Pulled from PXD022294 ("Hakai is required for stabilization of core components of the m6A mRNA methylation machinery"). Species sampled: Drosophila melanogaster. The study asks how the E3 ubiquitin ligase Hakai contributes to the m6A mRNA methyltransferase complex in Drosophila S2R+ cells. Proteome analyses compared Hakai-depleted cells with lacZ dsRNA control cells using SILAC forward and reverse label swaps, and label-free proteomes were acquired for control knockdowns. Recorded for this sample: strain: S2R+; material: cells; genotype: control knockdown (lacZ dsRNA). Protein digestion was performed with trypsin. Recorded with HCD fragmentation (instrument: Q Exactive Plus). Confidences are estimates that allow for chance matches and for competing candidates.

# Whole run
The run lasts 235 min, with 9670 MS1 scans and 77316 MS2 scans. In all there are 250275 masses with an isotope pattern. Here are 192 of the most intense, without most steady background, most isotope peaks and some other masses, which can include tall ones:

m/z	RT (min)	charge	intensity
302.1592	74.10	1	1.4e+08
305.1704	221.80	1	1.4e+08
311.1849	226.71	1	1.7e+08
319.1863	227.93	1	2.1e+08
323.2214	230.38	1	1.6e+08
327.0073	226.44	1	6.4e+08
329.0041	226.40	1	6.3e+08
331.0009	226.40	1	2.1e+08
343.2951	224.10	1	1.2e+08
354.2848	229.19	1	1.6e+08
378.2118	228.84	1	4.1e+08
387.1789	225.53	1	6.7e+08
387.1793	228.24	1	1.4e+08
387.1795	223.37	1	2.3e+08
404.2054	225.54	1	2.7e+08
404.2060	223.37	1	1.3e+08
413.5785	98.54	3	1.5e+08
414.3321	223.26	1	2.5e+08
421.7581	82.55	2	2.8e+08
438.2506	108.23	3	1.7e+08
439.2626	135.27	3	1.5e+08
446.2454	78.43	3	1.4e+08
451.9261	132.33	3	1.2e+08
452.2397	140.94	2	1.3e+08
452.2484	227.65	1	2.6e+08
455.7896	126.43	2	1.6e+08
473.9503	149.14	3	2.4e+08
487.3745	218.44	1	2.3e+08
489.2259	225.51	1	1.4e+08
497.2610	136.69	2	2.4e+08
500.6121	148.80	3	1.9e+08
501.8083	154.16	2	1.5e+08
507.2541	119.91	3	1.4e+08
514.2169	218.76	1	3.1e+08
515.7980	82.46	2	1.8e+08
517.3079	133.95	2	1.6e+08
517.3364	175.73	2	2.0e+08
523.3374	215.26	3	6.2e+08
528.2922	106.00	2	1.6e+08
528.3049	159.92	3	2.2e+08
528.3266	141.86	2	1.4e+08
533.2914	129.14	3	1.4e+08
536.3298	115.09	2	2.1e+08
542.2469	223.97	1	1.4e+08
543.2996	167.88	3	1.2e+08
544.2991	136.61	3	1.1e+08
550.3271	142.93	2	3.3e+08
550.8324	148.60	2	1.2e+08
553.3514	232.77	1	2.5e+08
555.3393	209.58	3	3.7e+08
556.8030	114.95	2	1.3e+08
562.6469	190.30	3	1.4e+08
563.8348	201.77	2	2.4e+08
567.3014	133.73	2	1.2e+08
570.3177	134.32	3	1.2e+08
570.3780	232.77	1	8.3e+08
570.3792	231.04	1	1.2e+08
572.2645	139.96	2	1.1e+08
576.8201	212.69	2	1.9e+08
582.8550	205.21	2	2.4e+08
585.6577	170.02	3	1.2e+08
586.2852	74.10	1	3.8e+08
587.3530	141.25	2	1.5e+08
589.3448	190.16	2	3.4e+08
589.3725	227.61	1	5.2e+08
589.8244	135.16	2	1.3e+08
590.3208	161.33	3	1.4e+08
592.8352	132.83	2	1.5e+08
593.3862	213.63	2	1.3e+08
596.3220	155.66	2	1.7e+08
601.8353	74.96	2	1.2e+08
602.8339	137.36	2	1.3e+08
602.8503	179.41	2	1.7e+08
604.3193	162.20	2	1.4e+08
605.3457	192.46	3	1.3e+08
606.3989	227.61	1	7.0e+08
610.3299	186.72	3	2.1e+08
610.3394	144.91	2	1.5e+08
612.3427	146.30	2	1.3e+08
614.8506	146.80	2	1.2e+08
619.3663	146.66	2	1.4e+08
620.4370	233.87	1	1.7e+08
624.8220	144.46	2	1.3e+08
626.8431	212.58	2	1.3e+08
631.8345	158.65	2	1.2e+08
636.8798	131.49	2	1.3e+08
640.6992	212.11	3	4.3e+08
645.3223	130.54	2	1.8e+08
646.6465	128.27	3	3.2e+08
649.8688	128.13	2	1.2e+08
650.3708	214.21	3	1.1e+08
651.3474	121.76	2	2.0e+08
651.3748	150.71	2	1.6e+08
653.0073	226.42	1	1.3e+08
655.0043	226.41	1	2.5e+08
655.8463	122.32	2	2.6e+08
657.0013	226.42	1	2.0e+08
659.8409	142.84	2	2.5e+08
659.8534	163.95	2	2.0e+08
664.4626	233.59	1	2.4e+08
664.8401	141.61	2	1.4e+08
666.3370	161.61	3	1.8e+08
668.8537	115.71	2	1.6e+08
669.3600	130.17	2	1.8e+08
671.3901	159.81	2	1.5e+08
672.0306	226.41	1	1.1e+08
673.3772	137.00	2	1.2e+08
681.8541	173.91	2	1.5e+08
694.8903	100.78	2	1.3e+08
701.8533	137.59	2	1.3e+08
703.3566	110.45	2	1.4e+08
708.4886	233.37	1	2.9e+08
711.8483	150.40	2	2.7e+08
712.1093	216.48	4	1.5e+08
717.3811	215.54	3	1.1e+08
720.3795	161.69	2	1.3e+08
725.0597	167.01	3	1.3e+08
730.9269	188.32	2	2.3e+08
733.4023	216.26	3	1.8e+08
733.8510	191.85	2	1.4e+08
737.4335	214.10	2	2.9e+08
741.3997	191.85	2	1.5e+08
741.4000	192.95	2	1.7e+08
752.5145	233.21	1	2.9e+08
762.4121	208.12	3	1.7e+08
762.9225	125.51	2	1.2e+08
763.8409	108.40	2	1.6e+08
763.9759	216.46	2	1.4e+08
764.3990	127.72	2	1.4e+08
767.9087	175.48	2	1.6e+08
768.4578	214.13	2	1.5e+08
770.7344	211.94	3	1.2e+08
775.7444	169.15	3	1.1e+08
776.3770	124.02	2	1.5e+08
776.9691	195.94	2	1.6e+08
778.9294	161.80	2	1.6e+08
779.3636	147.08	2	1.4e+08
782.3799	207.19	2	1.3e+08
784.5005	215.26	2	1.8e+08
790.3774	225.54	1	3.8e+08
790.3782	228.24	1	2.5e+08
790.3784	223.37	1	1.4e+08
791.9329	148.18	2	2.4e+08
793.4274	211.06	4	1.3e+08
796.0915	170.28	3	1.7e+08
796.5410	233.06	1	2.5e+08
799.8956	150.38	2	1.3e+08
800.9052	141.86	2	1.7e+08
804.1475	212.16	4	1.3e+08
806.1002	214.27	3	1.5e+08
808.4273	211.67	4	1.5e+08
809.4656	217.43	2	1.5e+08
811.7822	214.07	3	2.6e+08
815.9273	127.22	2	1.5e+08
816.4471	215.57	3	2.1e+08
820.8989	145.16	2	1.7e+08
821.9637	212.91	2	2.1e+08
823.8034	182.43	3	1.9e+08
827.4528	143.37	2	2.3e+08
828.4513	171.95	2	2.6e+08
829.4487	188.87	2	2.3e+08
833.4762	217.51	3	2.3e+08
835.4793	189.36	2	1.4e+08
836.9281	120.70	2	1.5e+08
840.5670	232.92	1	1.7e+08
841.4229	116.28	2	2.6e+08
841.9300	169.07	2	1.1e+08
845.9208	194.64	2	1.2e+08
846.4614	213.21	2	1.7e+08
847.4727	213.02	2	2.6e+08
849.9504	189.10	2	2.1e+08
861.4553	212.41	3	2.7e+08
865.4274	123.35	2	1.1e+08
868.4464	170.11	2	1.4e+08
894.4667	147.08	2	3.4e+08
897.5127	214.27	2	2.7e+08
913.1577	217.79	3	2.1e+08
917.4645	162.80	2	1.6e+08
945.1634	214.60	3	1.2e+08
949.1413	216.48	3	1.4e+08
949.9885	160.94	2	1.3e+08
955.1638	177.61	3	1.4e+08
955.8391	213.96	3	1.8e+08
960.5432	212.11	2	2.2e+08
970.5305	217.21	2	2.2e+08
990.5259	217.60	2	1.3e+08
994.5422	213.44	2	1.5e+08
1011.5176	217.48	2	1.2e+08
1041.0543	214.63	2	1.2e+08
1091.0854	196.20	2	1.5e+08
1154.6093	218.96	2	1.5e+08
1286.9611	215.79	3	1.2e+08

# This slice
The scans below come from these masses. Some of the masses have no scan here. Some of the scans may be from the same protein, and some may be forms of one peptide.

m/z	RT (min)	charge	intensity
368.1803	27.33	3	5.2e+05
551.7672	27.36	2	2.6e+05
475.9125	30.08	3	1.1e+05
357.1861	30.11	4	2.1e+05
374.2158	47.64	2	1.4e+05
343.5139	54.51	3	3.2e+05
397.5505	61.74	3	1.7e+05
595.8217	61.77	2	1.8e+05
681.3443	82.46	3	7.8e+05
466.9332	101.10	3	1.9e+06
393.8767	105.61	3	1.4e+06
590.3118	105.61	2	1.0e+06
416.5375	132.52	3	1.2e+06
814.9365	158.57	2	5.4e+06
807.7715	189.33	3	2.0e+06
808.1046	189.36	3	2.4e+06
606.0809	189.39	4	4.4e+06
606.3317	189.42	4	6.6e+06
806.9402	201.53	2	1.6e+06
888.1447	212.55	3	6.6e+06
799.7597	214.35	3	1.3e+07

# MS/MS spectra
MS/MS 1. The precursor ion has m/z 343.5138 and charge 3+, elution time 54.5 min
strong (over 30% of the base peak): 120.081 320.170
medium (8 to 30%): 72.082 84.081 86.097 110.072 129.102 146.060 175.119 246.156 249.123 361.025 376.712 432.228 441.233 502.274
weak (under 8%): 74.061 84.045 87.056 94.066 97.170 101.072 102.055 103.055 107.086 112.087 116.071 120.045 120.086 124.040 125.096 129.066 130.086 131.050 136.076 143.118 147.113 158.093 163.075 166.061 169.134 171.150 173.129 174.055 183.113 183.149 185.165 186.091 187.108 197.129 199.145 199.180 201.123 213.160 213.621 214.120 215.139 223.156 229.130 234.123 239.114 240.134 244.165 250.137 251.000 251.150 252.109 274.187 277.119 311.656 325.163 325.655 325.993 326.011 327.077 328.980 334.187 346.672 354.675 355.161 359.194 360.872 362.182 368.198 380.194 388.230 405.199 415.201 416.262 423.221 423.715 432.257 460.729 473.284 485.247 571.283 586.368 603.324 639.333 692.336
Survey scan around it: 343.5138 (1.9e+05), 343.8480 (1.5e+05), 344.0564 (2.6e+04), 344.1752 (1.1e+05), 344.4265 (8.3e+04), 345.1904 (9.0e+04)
Possible peptides:
- FELHNNVR - confident, 99%
Source protein: Muscle-specific protein 300 kDa, isoform G (Msp300, M9MRJ4)
Ions assigned: Imm-V 72.082, Imm-E-H2O 84.045, Imm-L/I 86.097, Imm-N 87.056, Imm-E 102.055, Imm-H 110.072, Imm-R-NH3 112.087, Imm-F 120.081, y1-NH3 158.093, y1 175.119, internal NV 214.120, internal LH-CO 223.156, a2 249.123, internal LH 251.150, internal HN 252.109, y2 274.187, b2 277.119, y5-NH3++ 311.656, y5++ 320.170, internal ELH-H2O 362.182, y6-NH3++ 368.198, y6++ 376.712, internal ELH 380.194, y3 388.230, y7-H2O++ 432.228, y7++ 441.233, y4-NH3 485.247, y4 502.274, y5 639.333

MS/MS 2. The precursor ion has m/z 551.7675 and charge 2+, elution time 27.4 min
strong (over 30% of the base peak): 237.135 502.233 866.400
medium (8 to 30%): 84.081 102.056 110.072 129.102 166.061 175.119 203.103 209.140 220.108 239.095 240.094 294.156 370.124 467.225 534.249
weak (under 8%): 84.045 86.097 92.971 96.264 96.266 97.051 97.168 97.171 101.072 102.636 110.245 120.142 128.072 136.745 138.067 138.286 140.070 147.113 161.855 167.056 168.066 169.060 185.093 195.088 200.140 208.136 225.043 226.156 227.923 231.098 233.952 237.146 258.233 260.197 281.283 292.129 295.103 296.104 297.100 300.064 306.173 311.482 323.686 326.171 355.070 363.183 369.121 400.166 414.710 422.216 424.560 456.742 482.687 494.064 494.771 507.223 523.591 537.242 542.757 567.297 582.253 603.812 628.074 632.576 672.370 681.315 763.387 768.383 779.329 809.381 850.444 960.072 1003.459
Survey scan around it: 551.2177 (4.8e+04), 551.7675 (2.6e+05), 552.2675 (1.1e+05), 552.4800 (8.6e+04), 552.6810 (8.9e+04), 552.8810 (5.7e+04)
Possible peptides:
- VHGQVDYER - confident, 99%
Source protein: Muscle-specific protein 300 kDa, isoform G (Msp300, M9MRJ4)
Ions assigned: Imm-E-H2O 84.045, Imm-Q 101.072, Imm-E 102.056, Imm-H 110.072, y1 175.119, internal HG 195.088, a2 209.140, b2 237.135, b3 294.156, b4 422.216, y3 467.225, y8++ 502.233, precursor-H2O++ 542.757, y4 582.253, y5 681.315, y6 809.381, y7 866.400, y8 1003.459

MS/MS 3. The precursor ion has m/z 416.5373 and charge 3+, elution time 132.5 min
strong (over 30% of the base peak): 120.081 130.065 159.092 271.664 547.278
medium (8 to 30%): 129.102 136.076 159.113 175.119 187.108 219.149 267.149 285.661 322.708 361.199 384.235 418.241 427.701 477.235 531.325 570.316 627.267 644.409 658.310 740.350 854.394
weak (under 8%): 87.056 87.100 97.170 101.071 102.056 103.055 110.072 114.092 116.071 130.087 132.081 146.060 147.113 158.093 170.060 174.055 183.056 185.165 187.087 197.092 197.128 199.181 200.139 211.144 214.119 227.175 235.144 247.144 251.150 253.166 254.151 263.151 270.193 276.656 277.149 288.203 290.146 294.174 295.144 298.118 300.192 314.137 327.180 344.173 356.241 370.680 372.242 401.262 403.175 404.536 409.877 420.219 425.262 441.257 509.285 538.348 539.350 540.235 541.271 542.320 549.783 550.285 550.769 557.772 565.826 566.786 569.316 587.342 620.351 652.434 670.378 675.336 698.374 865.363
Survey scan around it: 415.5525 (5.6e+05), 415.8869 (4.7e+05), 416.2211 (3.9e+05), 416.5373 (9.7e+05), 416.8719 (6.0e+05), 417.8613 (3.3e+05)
Possible peptides:
- FFVNLSHC(nem)R - confident, 99%
Source protein: Muscle-specific protein 300 kDa, isoform G (Msp300, M9MRJ4)
Ions assigned: Imm-N 87.056, Imm-H 110.072, Imm-F 120.081, y1-NH3 158.093, y1 175.119, a2 267.149, b2 295.144, y4++ 314.137, y5++ 370.680, y2 403.175, y6++ 427.701, y7++ 477.235, y3 540.235, y8++ 550.769, y4 627.267, y5 740.350, y6 854.394

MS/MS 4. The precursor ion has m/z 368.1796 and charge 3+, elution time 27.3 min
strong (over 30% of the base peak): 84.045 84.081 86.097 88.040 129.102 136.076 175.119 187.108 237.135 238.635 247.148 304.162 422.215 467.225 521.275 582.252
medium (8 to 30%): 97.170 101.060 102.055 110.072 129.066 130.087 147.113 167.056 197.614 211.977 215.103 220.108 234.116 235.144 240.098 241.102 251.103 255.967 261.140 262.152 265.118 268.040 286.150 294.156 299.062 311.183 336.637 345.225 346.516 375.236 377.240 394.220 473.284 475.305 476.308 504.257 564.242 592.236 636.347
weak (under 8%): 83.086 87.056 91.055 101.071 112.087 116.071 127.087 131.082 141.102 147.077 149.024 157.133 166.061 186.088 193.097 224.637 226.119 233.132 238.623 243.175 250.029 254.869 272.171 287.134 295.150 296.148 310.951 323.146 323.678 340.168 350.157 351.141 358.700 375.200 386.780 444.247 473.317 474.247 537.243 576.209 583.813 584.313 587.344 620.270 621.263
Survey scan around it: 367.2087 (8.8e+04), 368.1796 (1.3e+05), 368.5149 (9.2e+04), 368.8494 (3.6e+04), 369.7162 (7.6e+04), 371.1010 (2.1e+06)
The same neutral mass as scan 2, at another charge and at about the same time. The peaks in common include scan 2's b2, b3, b4, y1, y3 and y4.
Possible peptides:
- VHGQVDYER - confident, 99%
Source protein: Muscle-specific protein 300 kDa, isoform G (Msp300, M9MRJ4)
Ions assigned: Imm-E-H2O 84.045, Imm-D 88.040, Imm-Q 101.071, Imm-E 102.055, Imm-H 110.072, Imm-R-NH3 112.087, Imm-Y 136.076, y1 175.119, y3++ 234.116, b2 237.135, y2-H2O 286.150, y2-NH3 287.134, b3 294.156, y2 304.162, internal HGQ 323.146, a4 394.220, b4 422.215, y3 467.225, b5-NH3 504.257, y4-H2O 564.242, y4 582.252

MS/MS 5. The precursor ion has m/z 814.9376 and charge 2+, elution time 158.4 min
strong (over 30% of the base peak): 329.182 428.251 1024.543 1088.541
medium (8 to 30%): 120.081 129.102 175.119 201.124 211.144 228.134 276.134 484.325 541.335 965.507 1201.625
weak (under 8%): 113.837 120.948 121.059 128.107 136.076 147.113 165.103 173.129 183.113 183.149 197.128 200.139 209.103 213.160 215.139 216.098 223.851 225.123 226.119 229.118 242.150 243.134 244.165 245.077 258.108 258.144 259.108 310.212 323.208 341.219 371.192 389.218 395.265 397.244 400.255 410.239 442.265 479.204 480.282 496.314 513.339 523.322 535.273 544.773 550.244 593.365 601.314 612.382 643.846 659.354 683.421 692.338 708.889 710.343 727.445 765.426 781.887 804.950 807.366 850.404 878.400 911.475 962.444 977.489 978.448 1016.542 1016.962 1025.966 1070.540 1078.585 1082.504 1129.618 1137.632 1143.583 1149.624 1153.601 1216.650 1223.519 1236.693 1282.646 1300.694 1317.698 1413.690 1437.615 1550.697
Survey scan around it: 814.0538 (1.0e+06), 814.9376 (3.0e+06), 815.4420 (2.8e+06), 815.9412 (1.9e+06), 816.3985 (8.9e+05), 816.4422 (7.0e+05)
Possible peptides:
- SLQVIPLADEM(ox)LQR - confident, 99%
Source protein: Muscle-specific protein 300 kDa, isoform G (Msp300, M9MRJ4)
Ions assigned: a2 173.129, y1 175.119, b2-H2O 183.113, internal IP-CO 183.149, internal QV-CO 200.139, b2 201.124, internal IP 211.144, internal VI 213.160, internal QV 228.134, internal LQ 242.150, internal DE 245.077, internal VIP 310.212, b3 329.182, internal LQV 341.219, internal IPLA 395.265, a4 400.255, b4-H2O 410.239, b4 428.251, a5 513.339, b5-H2O 523.322, b5 541.335, y9++ 544.773, y10++ 601.314, y5 692.338, y6 807.366, y7 878.400, y9-CH4SO 1024.543, y9-H2O 1070.540, y9 1088.541, y10-CH4SO 1137.632, y10 1201.625, y11-CH4SO 1236.693, y11 1300.694

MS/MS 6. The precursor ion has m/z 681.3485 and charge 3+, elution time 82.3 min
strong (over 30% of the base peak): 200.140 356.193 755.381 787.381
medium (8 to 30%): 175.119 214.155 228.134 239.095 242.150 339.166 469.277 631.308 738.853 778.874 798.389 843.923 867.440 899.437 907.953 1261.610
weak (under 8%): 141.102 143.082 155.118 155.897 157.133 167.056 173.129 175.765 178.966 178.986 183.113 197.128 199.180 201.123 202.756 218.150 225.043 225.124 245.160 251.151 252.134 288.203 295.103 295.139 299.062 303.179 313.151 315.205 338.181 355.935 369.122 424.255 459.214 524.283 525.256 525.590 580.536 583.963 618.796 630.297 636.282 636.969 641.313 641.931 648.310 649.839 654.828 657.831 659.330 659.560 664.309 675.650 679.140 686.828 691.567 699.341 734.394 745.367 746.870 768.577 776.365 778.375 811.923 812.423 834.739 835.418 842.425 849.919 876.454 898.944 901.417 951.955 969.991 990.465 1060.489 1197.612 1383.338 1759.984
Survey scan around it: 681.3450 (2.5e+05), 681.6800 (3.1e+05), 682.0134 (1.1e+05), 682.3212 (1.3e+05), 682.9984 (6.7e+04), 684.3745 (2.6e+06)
Possible peptides:
- NIQIPSQPTHQPIEHM(ox)R - confident, 99%
Source protein: Muscle-specific protein 300 kDa, isoform G (Msp300, M9MRJ4)
Ions assigned: y1 175.119, a2 200.140, internal IQ-CO 214.155, b2 228.134, internal IQ 242.150, internal PSQ-H2O 295.139, internal PSQ 313.151, b3-H2O 338.181, b3-NH3 339.166, b3 356.193, y3 459.214, b4 469.277, y10++ 631.308, internal PSQPTH 648.310, y11-NH3++ 686.828, y6-CH4SO 734.394, y12++ 738.853, y13-CH4SO++ 755.381, y13-H2O++ 778.375, y13-NH3++ 778.874, y13++ 787.381, y6 798.389, y14-CH4SO++ 811.923, y14-CH4SO++ isotope 812.423, y14++ 843.923, y15-H2O++ 898.944, y15-NH3++ 899.437, y15++ 907.953, y10-CH4SO 1197.612, y10 1261.610

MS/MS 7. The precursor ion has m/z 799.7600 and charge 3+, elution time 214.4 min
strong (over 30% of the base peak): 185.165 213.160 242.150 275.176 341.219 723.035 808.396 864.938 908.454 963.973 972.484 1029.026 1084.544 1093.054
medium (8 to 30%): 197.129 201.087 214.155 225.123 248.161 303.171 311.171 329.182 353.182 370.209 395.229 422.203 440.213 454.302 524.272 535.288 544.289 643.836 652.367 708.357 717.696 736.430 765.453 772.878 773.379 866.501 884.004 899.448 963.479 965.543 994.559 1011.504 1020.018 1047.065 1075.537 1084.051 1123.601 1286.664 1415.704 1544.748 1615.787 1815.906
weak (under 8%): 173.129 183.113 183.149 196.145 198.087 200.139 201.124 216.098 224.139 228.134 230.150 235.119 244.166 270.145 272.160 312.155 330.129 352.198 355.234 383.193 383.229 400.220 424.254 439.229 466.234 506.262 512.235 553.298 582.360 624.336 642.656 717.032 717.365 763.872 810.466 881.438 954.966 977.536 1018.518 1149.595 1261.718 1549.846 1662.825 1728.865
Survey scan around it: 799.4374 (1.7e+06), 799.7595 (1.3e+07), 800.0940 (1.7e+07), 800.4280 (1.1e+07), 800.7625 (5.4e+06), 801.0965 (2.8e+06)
Possible peptides:
- VLQLQSLAEEYEQTLKEFTK - confident, 99%
Source protein: Muscle-specific protein 300 kDa, isoform G (Msp300, M9MRJ4)
Ions assigned: internal SL-CO 173.129, internal SL-H2O 183.113, a2 185.165, internal QS-H2O 198.087, internal AE 201.087, internal SL 201.124, b2 213.160, internal LQ-CO 214.155, internal QS 216.098, y2-H2O 230.150, internal LQ 242.150, y2 248.161, internal SLA 272.160, internal LQS-H2O 311.171, internal LQS 329.182, internal AEE 330.129, b3 341.219, internal LQL 355.234, internal QLQ 370.209, y6++ 383.229, y3 395.229, internal QSLA 400.220, b4 454.302, y4-H2O 506.262, y4 524.272, y9-H2O++ 553.298, b5 582.360, y10++ 643.836, y5 652.367, y11++ 708.357, y12-H2O++ 763.872, y6 765.453, y12++ 772.878, y12++ isotope 773.379, y13++ 808.396, y14++ 864.938, y7 866.501, y15-H2O++ 899.448, y15++ 908.454, y16-H2O++ 963.479, y16-NH3++ 963.973, y16++ 972.484, y8-NH3 977.536, y8 994.559, y17-H2O++ 1020.018, y17++ 1029.026, y18-H2O++ 1084.051, y18-NH3++ 1084.544, y18++ 1093.054, y9 1123.601, y19++ 1149.595, y10 1286.664, y11 1415.704, y12 1544.748, y13 1615.787, y14 1728.865, y15 1815.906

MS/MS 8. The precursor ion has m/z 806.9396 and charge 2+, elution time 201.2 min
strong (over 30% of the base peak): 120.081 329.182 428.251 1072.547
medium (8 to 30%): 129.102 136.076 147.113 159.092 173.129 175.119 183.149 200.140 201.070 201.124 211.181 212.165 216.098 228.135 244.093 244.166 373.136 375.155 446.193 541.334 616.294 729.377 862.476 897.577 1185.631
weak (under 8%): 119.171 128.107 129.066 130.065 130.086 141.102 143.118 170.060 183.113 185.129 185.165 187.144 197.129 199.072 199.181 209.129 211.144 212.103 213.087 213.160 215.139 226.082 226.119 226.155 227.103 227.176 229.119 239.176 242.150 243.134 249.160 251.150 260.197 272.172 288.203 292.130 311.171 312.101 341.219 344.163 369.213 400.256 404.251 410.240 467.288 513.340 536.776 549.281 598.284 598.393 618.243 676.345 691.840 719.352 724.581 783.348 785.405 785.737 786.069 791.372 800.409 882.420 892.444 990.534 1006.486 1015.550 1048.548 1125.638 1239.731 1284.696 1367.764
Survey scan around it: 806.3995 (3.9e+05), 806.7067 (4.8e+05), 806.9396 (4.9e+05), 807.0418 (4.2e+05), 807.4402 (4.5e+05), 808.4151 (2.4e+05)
Compared with scan 5, this peptide measures about 16.00 Da lighter. Recurring here: scan 5's b2, b3, b4, b5 and y1. Shifted by that mass, divided by the ion's charge: scan 5's y5 to 676.345, y6 to 791.372, y9 to 1072.547, y9++ to 536.776, y10 to 1185.631.
Possible peptides:
- SLQVIPLADEMLQR - confident, 99%
Source protein: Muscle-specific protein 300 kDa, isoform G (Msp300, M9MRJ4)
Ions assigned: a2 173.129, y1 175.119, b2-H2O 183.113, b2 201.124, b3-H2O 311.171, b3 329.182, internal LQV 341.219, a4 400.256, b4-H2O 410.240, b4 428.251, a5 513.340, y9++ 536.776, b5 541.334, y5 676.345, y6 791.372, y9 1072.547, y10 1185.631, y11 1284.696

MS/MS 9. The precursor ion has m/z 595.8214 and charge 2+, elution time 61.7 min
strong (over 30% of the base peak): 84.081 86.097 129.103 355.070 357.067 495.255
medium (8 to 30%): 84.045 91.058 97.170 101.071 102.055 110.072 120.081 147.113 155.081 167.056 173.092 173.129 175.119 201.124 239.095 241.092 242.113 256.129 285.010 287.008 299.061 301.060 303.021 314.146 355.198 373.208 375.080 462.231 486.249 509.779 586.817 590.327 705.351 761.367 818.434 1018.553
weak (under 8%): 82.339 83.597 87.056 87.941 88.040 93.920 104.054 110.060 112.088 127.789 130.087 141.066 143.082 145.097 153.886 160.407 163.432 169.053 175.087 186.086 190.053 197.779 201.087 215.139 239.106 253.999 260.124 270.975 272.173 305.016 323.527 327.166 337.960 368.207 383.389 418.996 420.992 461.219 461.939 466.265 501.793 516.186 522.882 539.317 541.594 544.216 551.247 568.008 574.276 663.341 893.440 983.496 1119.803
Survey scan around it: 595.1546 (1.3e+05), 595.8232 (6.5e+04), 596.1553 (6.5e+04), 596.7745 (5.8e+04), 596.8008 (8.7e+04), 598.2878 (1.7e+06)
Possible peptides:
- ATSLLDKASER - confident, 99%
Source protein: Muscle-specific protein 300 kDa, isoform G (Msp300, M9MRJ4)
Ions assigned: Imm-E-H2O 84.045, Imm-K-NH3 84.081, Imm-L/I 86.097, Imm-D 88.040, Imm-E 102.055, Imm-R-NH3 112.088, a2 145.097, b2-H2O 155.081, b2 173.092, y1 175.119, b3-H2O 242.113, b3 260.124, b4-H2O 355.198, b4 373.208, y4 462.231, y8++ 466.265, y9++ 509.779, precursor-H2O++ 586.817, y5 590.327, y6 705.351, y7 818.434, y9 1018.553

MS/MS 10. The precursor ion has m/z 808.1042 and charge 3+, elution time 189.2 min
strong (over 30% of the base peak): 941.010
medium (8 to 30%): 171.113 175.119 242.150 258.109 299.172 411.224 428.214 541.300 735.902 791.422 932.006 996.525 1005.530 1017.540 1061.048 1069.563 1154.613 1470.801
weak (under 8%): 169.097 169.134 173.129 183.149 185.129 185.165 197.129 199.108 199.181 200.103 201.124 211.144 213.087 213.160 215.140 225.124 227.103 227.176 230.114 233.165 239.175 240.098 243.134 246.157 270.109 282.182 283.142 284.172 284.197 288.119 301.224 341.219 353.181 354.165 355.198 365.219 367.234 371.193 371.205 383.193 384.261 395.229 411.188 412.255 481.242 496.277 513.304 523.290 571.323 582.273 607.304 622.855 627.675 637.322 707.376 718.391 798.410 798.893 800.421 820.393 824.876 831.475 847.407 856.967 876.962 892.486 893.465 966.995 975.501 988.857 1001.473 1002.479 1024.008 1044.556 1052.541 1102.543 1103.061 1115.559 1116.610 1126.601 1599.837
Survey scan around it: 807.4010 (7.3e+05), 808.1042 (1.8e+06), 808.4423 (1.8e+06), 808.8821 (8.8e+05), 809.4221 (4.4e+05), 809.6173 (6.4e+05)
Possible peptides:
- IGLQEPAIEPEKVGELFSLSHK isolated at M+1 - confident, 99%
Source protein: Muscle-specific protein 300 kDa, isoform G (Msp300, M9MRJ4)
Ions assigned: internal PA 169.097, b2 171.113, internal SL-CO 173.129, internal AI 185.129, internal EP-CO 199.108, internal SL 201.124, internal IE-CO 215.140, internal IE-H2O 225.124, internal EP 227.103, internal QE-CO 230.114, internal QE-H2O 240.098, internal LQ 242.150, internal IE 243.134, internal QE 258.109, internal PAI 282.182, y2 284.172, b3 284.197, internal GLQ 299.172, internal LQE-H2O 353.181, internal PEK 355.198, internal LQE 371.193, y3 371.205, a4 384.261, b4-NH3 395.229, internal EPAI 411.224, b4 412.255, internal GLQE 428.214, a5 513.304, b5-H2O 523.290, b5 541.300, y5 571.323, y11++ 622.855, internal PAIEPE 637.322, y6 718.391, y13++ 735.902, y14-H2O++ 791.422, y14++ 800.421, y7 831.475, y15++ 856.967, y16++ 892.486, y17-H2O++ 932.006, y17++ 941.010, y18-H2O++ 996.525, y18++ 1005.530, y9 1017.540, y10 1116.610, y21++ 1154.613, y13 1470.801, y14 1599.837

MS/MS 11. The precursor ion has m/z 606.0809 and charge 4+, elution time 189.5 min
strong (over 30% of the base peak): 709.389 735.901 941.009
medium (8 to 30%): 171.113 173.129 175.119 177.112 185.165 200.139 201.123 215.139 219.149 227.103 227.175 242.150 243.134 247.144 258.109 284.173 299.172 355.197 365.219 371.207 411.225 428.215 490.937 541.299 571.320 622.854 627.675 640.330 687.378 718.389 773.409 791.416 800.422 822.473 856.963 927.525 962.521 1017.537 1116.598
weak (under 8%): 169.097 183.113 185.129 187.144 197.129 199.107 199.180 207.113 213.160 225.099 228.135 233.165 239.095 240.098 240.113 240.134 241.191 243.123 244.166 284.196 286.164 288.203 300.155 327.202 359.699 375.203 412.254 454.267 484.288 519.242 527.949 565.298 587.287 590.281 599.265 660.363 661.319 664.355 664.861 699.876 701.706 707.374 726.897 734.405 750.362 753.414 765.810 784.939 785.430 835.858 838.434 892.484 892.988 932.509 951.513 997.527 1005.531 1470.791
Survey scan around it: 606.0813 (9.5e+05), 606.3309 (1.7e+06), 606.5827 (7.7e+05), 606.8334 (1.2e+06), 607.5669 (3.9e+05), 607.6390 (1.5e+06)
Possible peptides:
- IGLQEPAIEPEKVGELFSLSHK - confident, 99%
Source protein: Muscle-specific protein 300 kDa, isoform G (Msp300, M9MRJ4)
Ions assigned: internal PA 169.097, b2 171.113, internal SL-CO 173.129, internal SL-H2O 183.113, internal AI 185.129, internal EP-CO 199.107, internal SL 201.123, internal IE-CO 215.139, internal SH 225.099, internal EP 227.103, internal QE-H2O 240.098, y6+++ 240.134, internal LQ 242.150, internal IE 243.134, internal QE 258.109, y2 284.173, b3 284.196, y5++ 286.164, internal GLQ 299.172, internal GEL 300.155, internal PEK 355.197, y6++ 359.699, y3 371.207, internal EPAI 411.225, b4 412.254, internal GLQE 428.215, internal PEKV 454.267, y4 484.288, y13+++ 490.937, b5 541.299, y5 571.320, y11++ 622.854, y17+++ 627.675, internal PEKVGE 640.330, y12++ 687.378, b7 709.389, y6 718.389, y13-H2O++ 726.897, y13++ 735.901, y14-H2O++ 791.416, y14++ 800.422, b8 822.473, y15++ 856.963, y16++ 892.484, y16++ isotope 892.988, y17++ 941.009, b9 951.513, y18++ 1005.531, y9 1017.537, y10 1116.598, y13 1470.791

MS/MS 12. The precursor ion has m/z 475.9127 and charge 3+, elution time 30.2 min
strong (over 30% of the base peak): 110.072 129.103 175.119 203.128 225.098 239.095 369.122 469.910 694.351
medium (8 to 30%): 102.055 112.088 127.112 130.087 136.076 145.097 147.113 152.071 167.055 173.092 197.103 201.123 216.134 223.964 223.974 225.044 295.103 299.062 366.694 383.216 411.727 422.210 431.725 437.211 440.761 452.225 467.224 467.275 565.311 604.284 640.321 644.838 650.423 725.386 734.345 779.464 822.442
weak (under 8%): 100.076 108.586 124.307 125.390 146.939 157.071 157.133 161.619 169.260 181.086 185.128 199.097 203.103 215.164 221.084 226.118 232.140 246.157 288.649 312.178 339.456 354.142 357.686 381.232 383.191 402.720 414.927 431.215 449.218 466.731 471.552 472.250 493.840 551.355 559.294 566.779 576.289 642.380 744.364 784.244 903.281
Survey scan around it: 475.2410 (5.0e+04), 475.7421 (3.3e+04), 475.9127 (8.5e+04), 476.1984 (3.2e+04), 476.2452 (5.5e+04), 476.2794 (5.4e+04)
Possible peptides:
- HSELHKELYNR - confident, 99%
Source protein: Muscle-specific protein 300 kDa, isoform G (Msp300, M9MRJ4)
Ions assigned: Imm-E 102.055, Imm-H 110.072, Imm-R-NH3 112.088, Imm-Y 136.076, y1 175.119, a2 197.103, b2 225.098, b3 354.142, b6-H2O++ 357.686, b6++ 366.694, y6-H2O++ 402.720, y6++ 411.727, b7-H2O++ 422.210, b7++ 431.215, b4-H2O 449.218, y3 452.225, b4 467.224, precursor-H2O+++ 469.910, y4 565.311, a5 576.289, b5 604.284, y10++ 644.838, y5 694.351, y6 822.442

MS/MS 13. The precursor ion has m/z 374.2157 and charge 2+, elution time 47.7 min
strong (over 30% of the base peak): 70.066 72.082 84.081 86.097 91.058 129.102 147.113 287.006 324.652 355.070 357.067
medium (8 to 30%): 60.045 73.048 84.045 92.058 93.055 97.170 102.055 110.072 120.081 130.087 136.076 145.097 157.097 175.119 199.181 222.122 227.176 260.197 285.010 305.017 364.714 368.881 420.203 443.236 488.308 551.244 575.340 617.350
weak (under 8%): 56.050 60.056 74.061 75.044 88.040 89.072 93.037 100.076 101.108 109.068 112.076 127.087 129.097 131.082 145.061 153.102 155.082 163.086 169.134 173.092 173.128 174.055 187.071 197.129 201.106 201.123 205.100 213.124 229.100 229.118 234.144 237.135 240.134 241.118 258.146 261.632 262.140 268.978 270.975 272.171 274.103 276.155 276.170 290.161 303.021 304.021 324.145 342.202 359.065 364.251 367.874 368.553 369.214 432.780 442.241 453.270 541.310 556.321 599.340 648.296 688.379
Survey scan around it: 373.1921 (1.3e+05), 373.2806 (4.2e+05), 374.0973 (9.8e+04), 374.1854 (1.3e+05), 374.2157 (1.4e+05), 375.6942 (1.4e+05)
Possible peptides:
- ATSLLDK - unlikely, 30%
- none of these - likely, 70%
Source protein: Muscle-specific protein 300 kDa, isoform G (Msp300, M9MRJ4), if the peptide is right
Ions assigned: Imm-S 60.045, Imm-T 74.061, Imm-K-NH3 84.081, Imm-L/I 86.097, Imm-D 88.040, Imm-K 101.108, y1-H2O 129.102, y1-NH3 130.087, a2 145.097, y1 147.113, b2-H2O 155.082, b2 173.092, y2 262.140, y4 488.308, y5 575.340

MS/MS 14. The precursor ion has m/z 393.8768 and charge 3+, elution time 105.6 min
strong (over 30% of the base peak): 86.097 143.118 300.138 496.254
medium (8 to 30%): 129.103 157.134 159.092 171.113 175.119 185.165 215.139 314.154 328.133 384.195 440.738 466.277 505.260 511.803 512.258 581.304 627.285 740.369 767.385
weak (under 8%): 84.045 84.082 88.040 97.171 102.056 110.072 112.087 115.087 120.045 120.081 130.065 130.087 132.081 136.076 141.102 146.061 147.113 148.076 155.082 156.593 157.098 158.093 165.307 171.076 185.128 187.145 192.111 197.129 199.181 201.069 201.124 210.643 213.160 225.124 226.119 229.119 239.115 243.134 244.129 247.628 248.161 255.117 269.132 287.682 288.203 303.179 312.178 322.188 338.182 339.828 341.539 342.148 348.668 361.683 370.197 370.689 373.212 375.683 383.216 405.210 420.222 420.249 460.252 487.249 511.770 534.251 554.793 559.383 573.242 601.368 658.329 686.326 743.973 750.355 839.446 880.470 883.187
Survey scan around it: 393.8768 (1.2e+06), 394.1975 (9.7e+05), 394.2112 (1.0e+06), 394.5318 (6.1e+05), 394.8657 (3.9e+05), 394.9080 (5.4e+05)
Possible peptides:
- AVELWDKYR - confident, 99%
Source protein: Muscle-specific protein 300 kDa, isoform G (Msp300, M9MRJ4)
Ions assigned: Imm-E-H2O 84.045, Imm-K-NH3 84.082, Imm-L/I 86.097, Imm-D 88.040, Imm-E 102.056, Imm-R-NH3 112.087, Imm-Y 136.076, a2 143.118, y1-NH3 158.093, Imm-W 159.092, b2 171.113, y1 175.119, internal VE-CO 201.124, internal EL-CO 215.139, internal EL-H2O 225.124, internal VE 229.119, internal EL 243.134, internal DK 244.129, y2 338.182, y8+++ 370.197, y5-NH3++ 375.683, y5++ 384.195, y6++ 440.738, y3 466.277, y7-H2O++ 496.254, y7++ 505.260, y8++ 554.793, y4 581.304, y5-NH3 750.355, y5 767.385, y6 880.470

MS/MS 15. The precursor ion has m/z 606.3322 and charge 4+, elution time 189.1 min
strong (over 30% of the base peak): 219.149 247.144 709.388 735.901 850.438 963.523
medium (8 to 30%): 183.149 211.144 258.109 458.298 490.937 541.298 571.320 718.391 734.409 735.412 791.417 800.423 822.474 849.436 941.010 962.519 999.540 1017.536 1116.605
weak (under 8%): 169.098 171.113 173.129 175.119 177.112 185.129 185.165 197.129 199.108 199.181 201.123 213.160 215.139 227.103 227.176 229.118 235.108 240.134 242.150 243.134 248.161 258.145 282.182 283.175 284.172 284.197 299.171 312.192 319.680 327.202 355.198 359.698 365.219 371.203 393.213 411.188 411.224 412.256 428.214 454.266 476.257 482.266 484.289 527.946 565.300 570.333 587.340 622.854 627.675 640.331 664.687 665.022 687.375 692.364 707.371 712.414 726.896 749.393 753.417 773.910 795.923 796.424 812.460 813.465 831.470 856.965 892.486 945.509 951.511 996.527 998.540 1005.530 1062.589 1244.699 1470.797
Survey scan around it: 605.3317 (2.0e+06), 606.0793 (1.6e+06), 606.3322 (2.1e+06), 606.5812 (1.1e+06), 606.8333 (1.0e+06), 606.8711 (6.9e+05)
Possible peptides:
- IGLQEPAIEPEKVGELFSLSHK isolated at M+1 - confident, 99%
Source protein: Muscle-specific protein 300 kDa, isoform G (Msp300, M9MRJ4)
Ions assigned: b2 171.113, y6+++ 240.134, internal PAI 282.182, y2 284.172, b3 284.197, internal GLQ 299.171, internal PEK 355.198, y6++ 359.698, y3 371.203, internal EPAI 411.224, b4 412.256, internal GLQE 428.214, internal PEKV 454.266, y4 484.289, y13+++ 490.937, b5 541.298, y5 571.320, y11++ 622.854, y17+++ 627.675, internal PEKVGE 640.331, y12++ 687.375, b7-NH3 692.364, b7 709.388, y6 718.391, y13-H2O++ 726.896, y13++ 735.901, y14-H2O++ 791.417, b15++ 795.923, b15++ isotope 796.424, y14++ 800.423, y7-H2O 813.465, b8 822.474, y7 831.470, y15++ 856.965, y16++ 892.486, y17++ 941.010, b9 951.511, y18-H2O++ 996.527, y18++ 1005.530, y9 1017.536, y10 1116.605, y11 1244.699, y13 1470.797

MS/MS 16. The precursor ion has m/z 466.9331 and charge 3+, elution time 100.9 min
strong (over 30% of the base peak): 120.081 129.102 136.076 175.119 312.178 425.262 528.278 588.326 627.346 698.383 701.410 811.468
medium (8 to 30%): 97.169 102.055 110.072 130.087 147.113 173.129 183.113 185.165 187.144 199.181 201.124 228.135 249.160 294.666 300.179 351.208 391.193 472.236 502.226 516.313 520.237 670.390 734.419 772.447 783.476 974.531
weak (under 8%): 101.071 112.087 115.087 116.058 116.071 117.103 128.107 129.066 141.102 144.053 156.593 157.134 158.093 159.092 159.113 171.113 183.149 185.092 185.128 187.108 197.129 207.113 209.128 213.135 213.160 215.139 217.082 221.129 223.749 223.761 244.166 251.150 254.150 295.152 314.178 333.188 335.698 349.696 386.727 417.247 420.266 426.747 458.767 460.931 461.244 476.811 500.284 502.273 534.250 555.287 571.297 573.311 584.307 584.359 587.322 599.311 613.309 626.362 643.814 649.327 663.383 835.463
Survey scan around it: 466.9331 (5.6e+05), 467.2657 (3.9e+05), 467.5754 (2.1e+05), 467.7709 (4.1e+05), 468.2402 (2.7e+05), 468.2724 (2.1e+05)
Possible peptides:
- LREEVALYLHR - confident, 99%
Source protein: Muscle-specific protein 300 kDa, isoform G (Msp300, M9MRJ4)
Ions assigned: Imm-E 102.055, Imm-H 110.072, Imm-R-NH3 112.087, Imm-Y 136.076, y2++ 156.593, internal AL-CO 157.134, y1-NH3 158.093, internal VA 171.113, y1 175.119, internal AL 185.128, y3++ 213.135, internal LH 251.150, y4++ 294.666, y2-NH3 295.152, y2 312.178, b5++ 314.178, b6++ 349.696, y5++ 351.208, y6++ 386.727, y3 425.262, precursor-H2O+++ 460.931, a4 500.284, b4 528.278, y4-NH3 571.297, y4 588.326, b5 627.346, a6 670.390, b6 698.383, y5 701.410, y6 772.447, a7 783.476, b7 811.468, b8 974.531

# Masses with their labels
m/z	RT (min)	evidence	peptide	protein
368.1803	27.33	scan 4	VHGQVDYER	Msp300
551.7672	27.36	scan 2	VHGQVDYER	Msp300
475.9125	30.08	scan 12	HSELHKELYNR	Msp300
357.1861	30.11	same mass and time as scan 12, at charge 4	HSELHKELYNR	Msp300
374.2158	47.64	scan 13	ATSLLDK (only a guess)	Msp300, if the peptide is right
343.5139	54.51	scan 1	FELHNNVR	Msp300
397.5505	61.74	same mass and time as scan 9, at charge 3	ATSLLDKASER	Msp300
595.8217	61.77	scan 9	ATSLLDKASER	Msp300
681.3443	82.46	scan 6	NIQIPSQPTHQPIEHM(ox)R	Msp300
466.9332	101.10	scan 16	LREEVALYLHR	Msp300
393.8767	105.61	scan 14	AVELWDKYR	Msp300
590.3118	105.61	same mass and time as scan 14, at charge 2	AVELWDKYR	Msp300
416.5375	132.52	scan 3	FFVNLSHC(nem)R	Msp300
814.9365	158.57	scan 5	SLQVIPLADEM(ox)LQR	Msp300
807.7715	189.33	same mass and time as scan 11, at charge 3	IGLQEPAIEPEKVGELFSLSHK	Msp300
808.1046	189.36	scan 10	IGLQEPAIEPEKVGELFSLSHK isolated at M+1	Msp300
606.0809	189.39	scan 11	IGLQEPAIEPEKVGELFSLSHK	Msp300
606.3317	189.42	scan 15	IGLQEPAIEPEKVGELFSLSHK isolated at M+1	Msp300
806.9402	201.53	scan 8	SLQVIPLADEMLQR	Msp300
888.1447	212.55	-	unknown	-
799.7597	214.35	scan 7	VLQLQSLAEEYEQTLKEFTK	Msp300

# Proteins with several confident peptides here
- Scans 1, 2, 3, 4, 5, 6, 7, 8, 9, 10, 11, 12, 14, 15 and 16: 11 peptides of Muscle-specific protein 300 kDa, isoform G (Msp300, M9MRJ4). These scans cover residues 11432-11451, 11482-11490, 11508-11529, 11626-11636, 11667-11683, 11692-11699, 11709-11722, 11812-11833, 11989-11997 and 12069-12077 of its 13540 residues. Scan 13 may belong here too.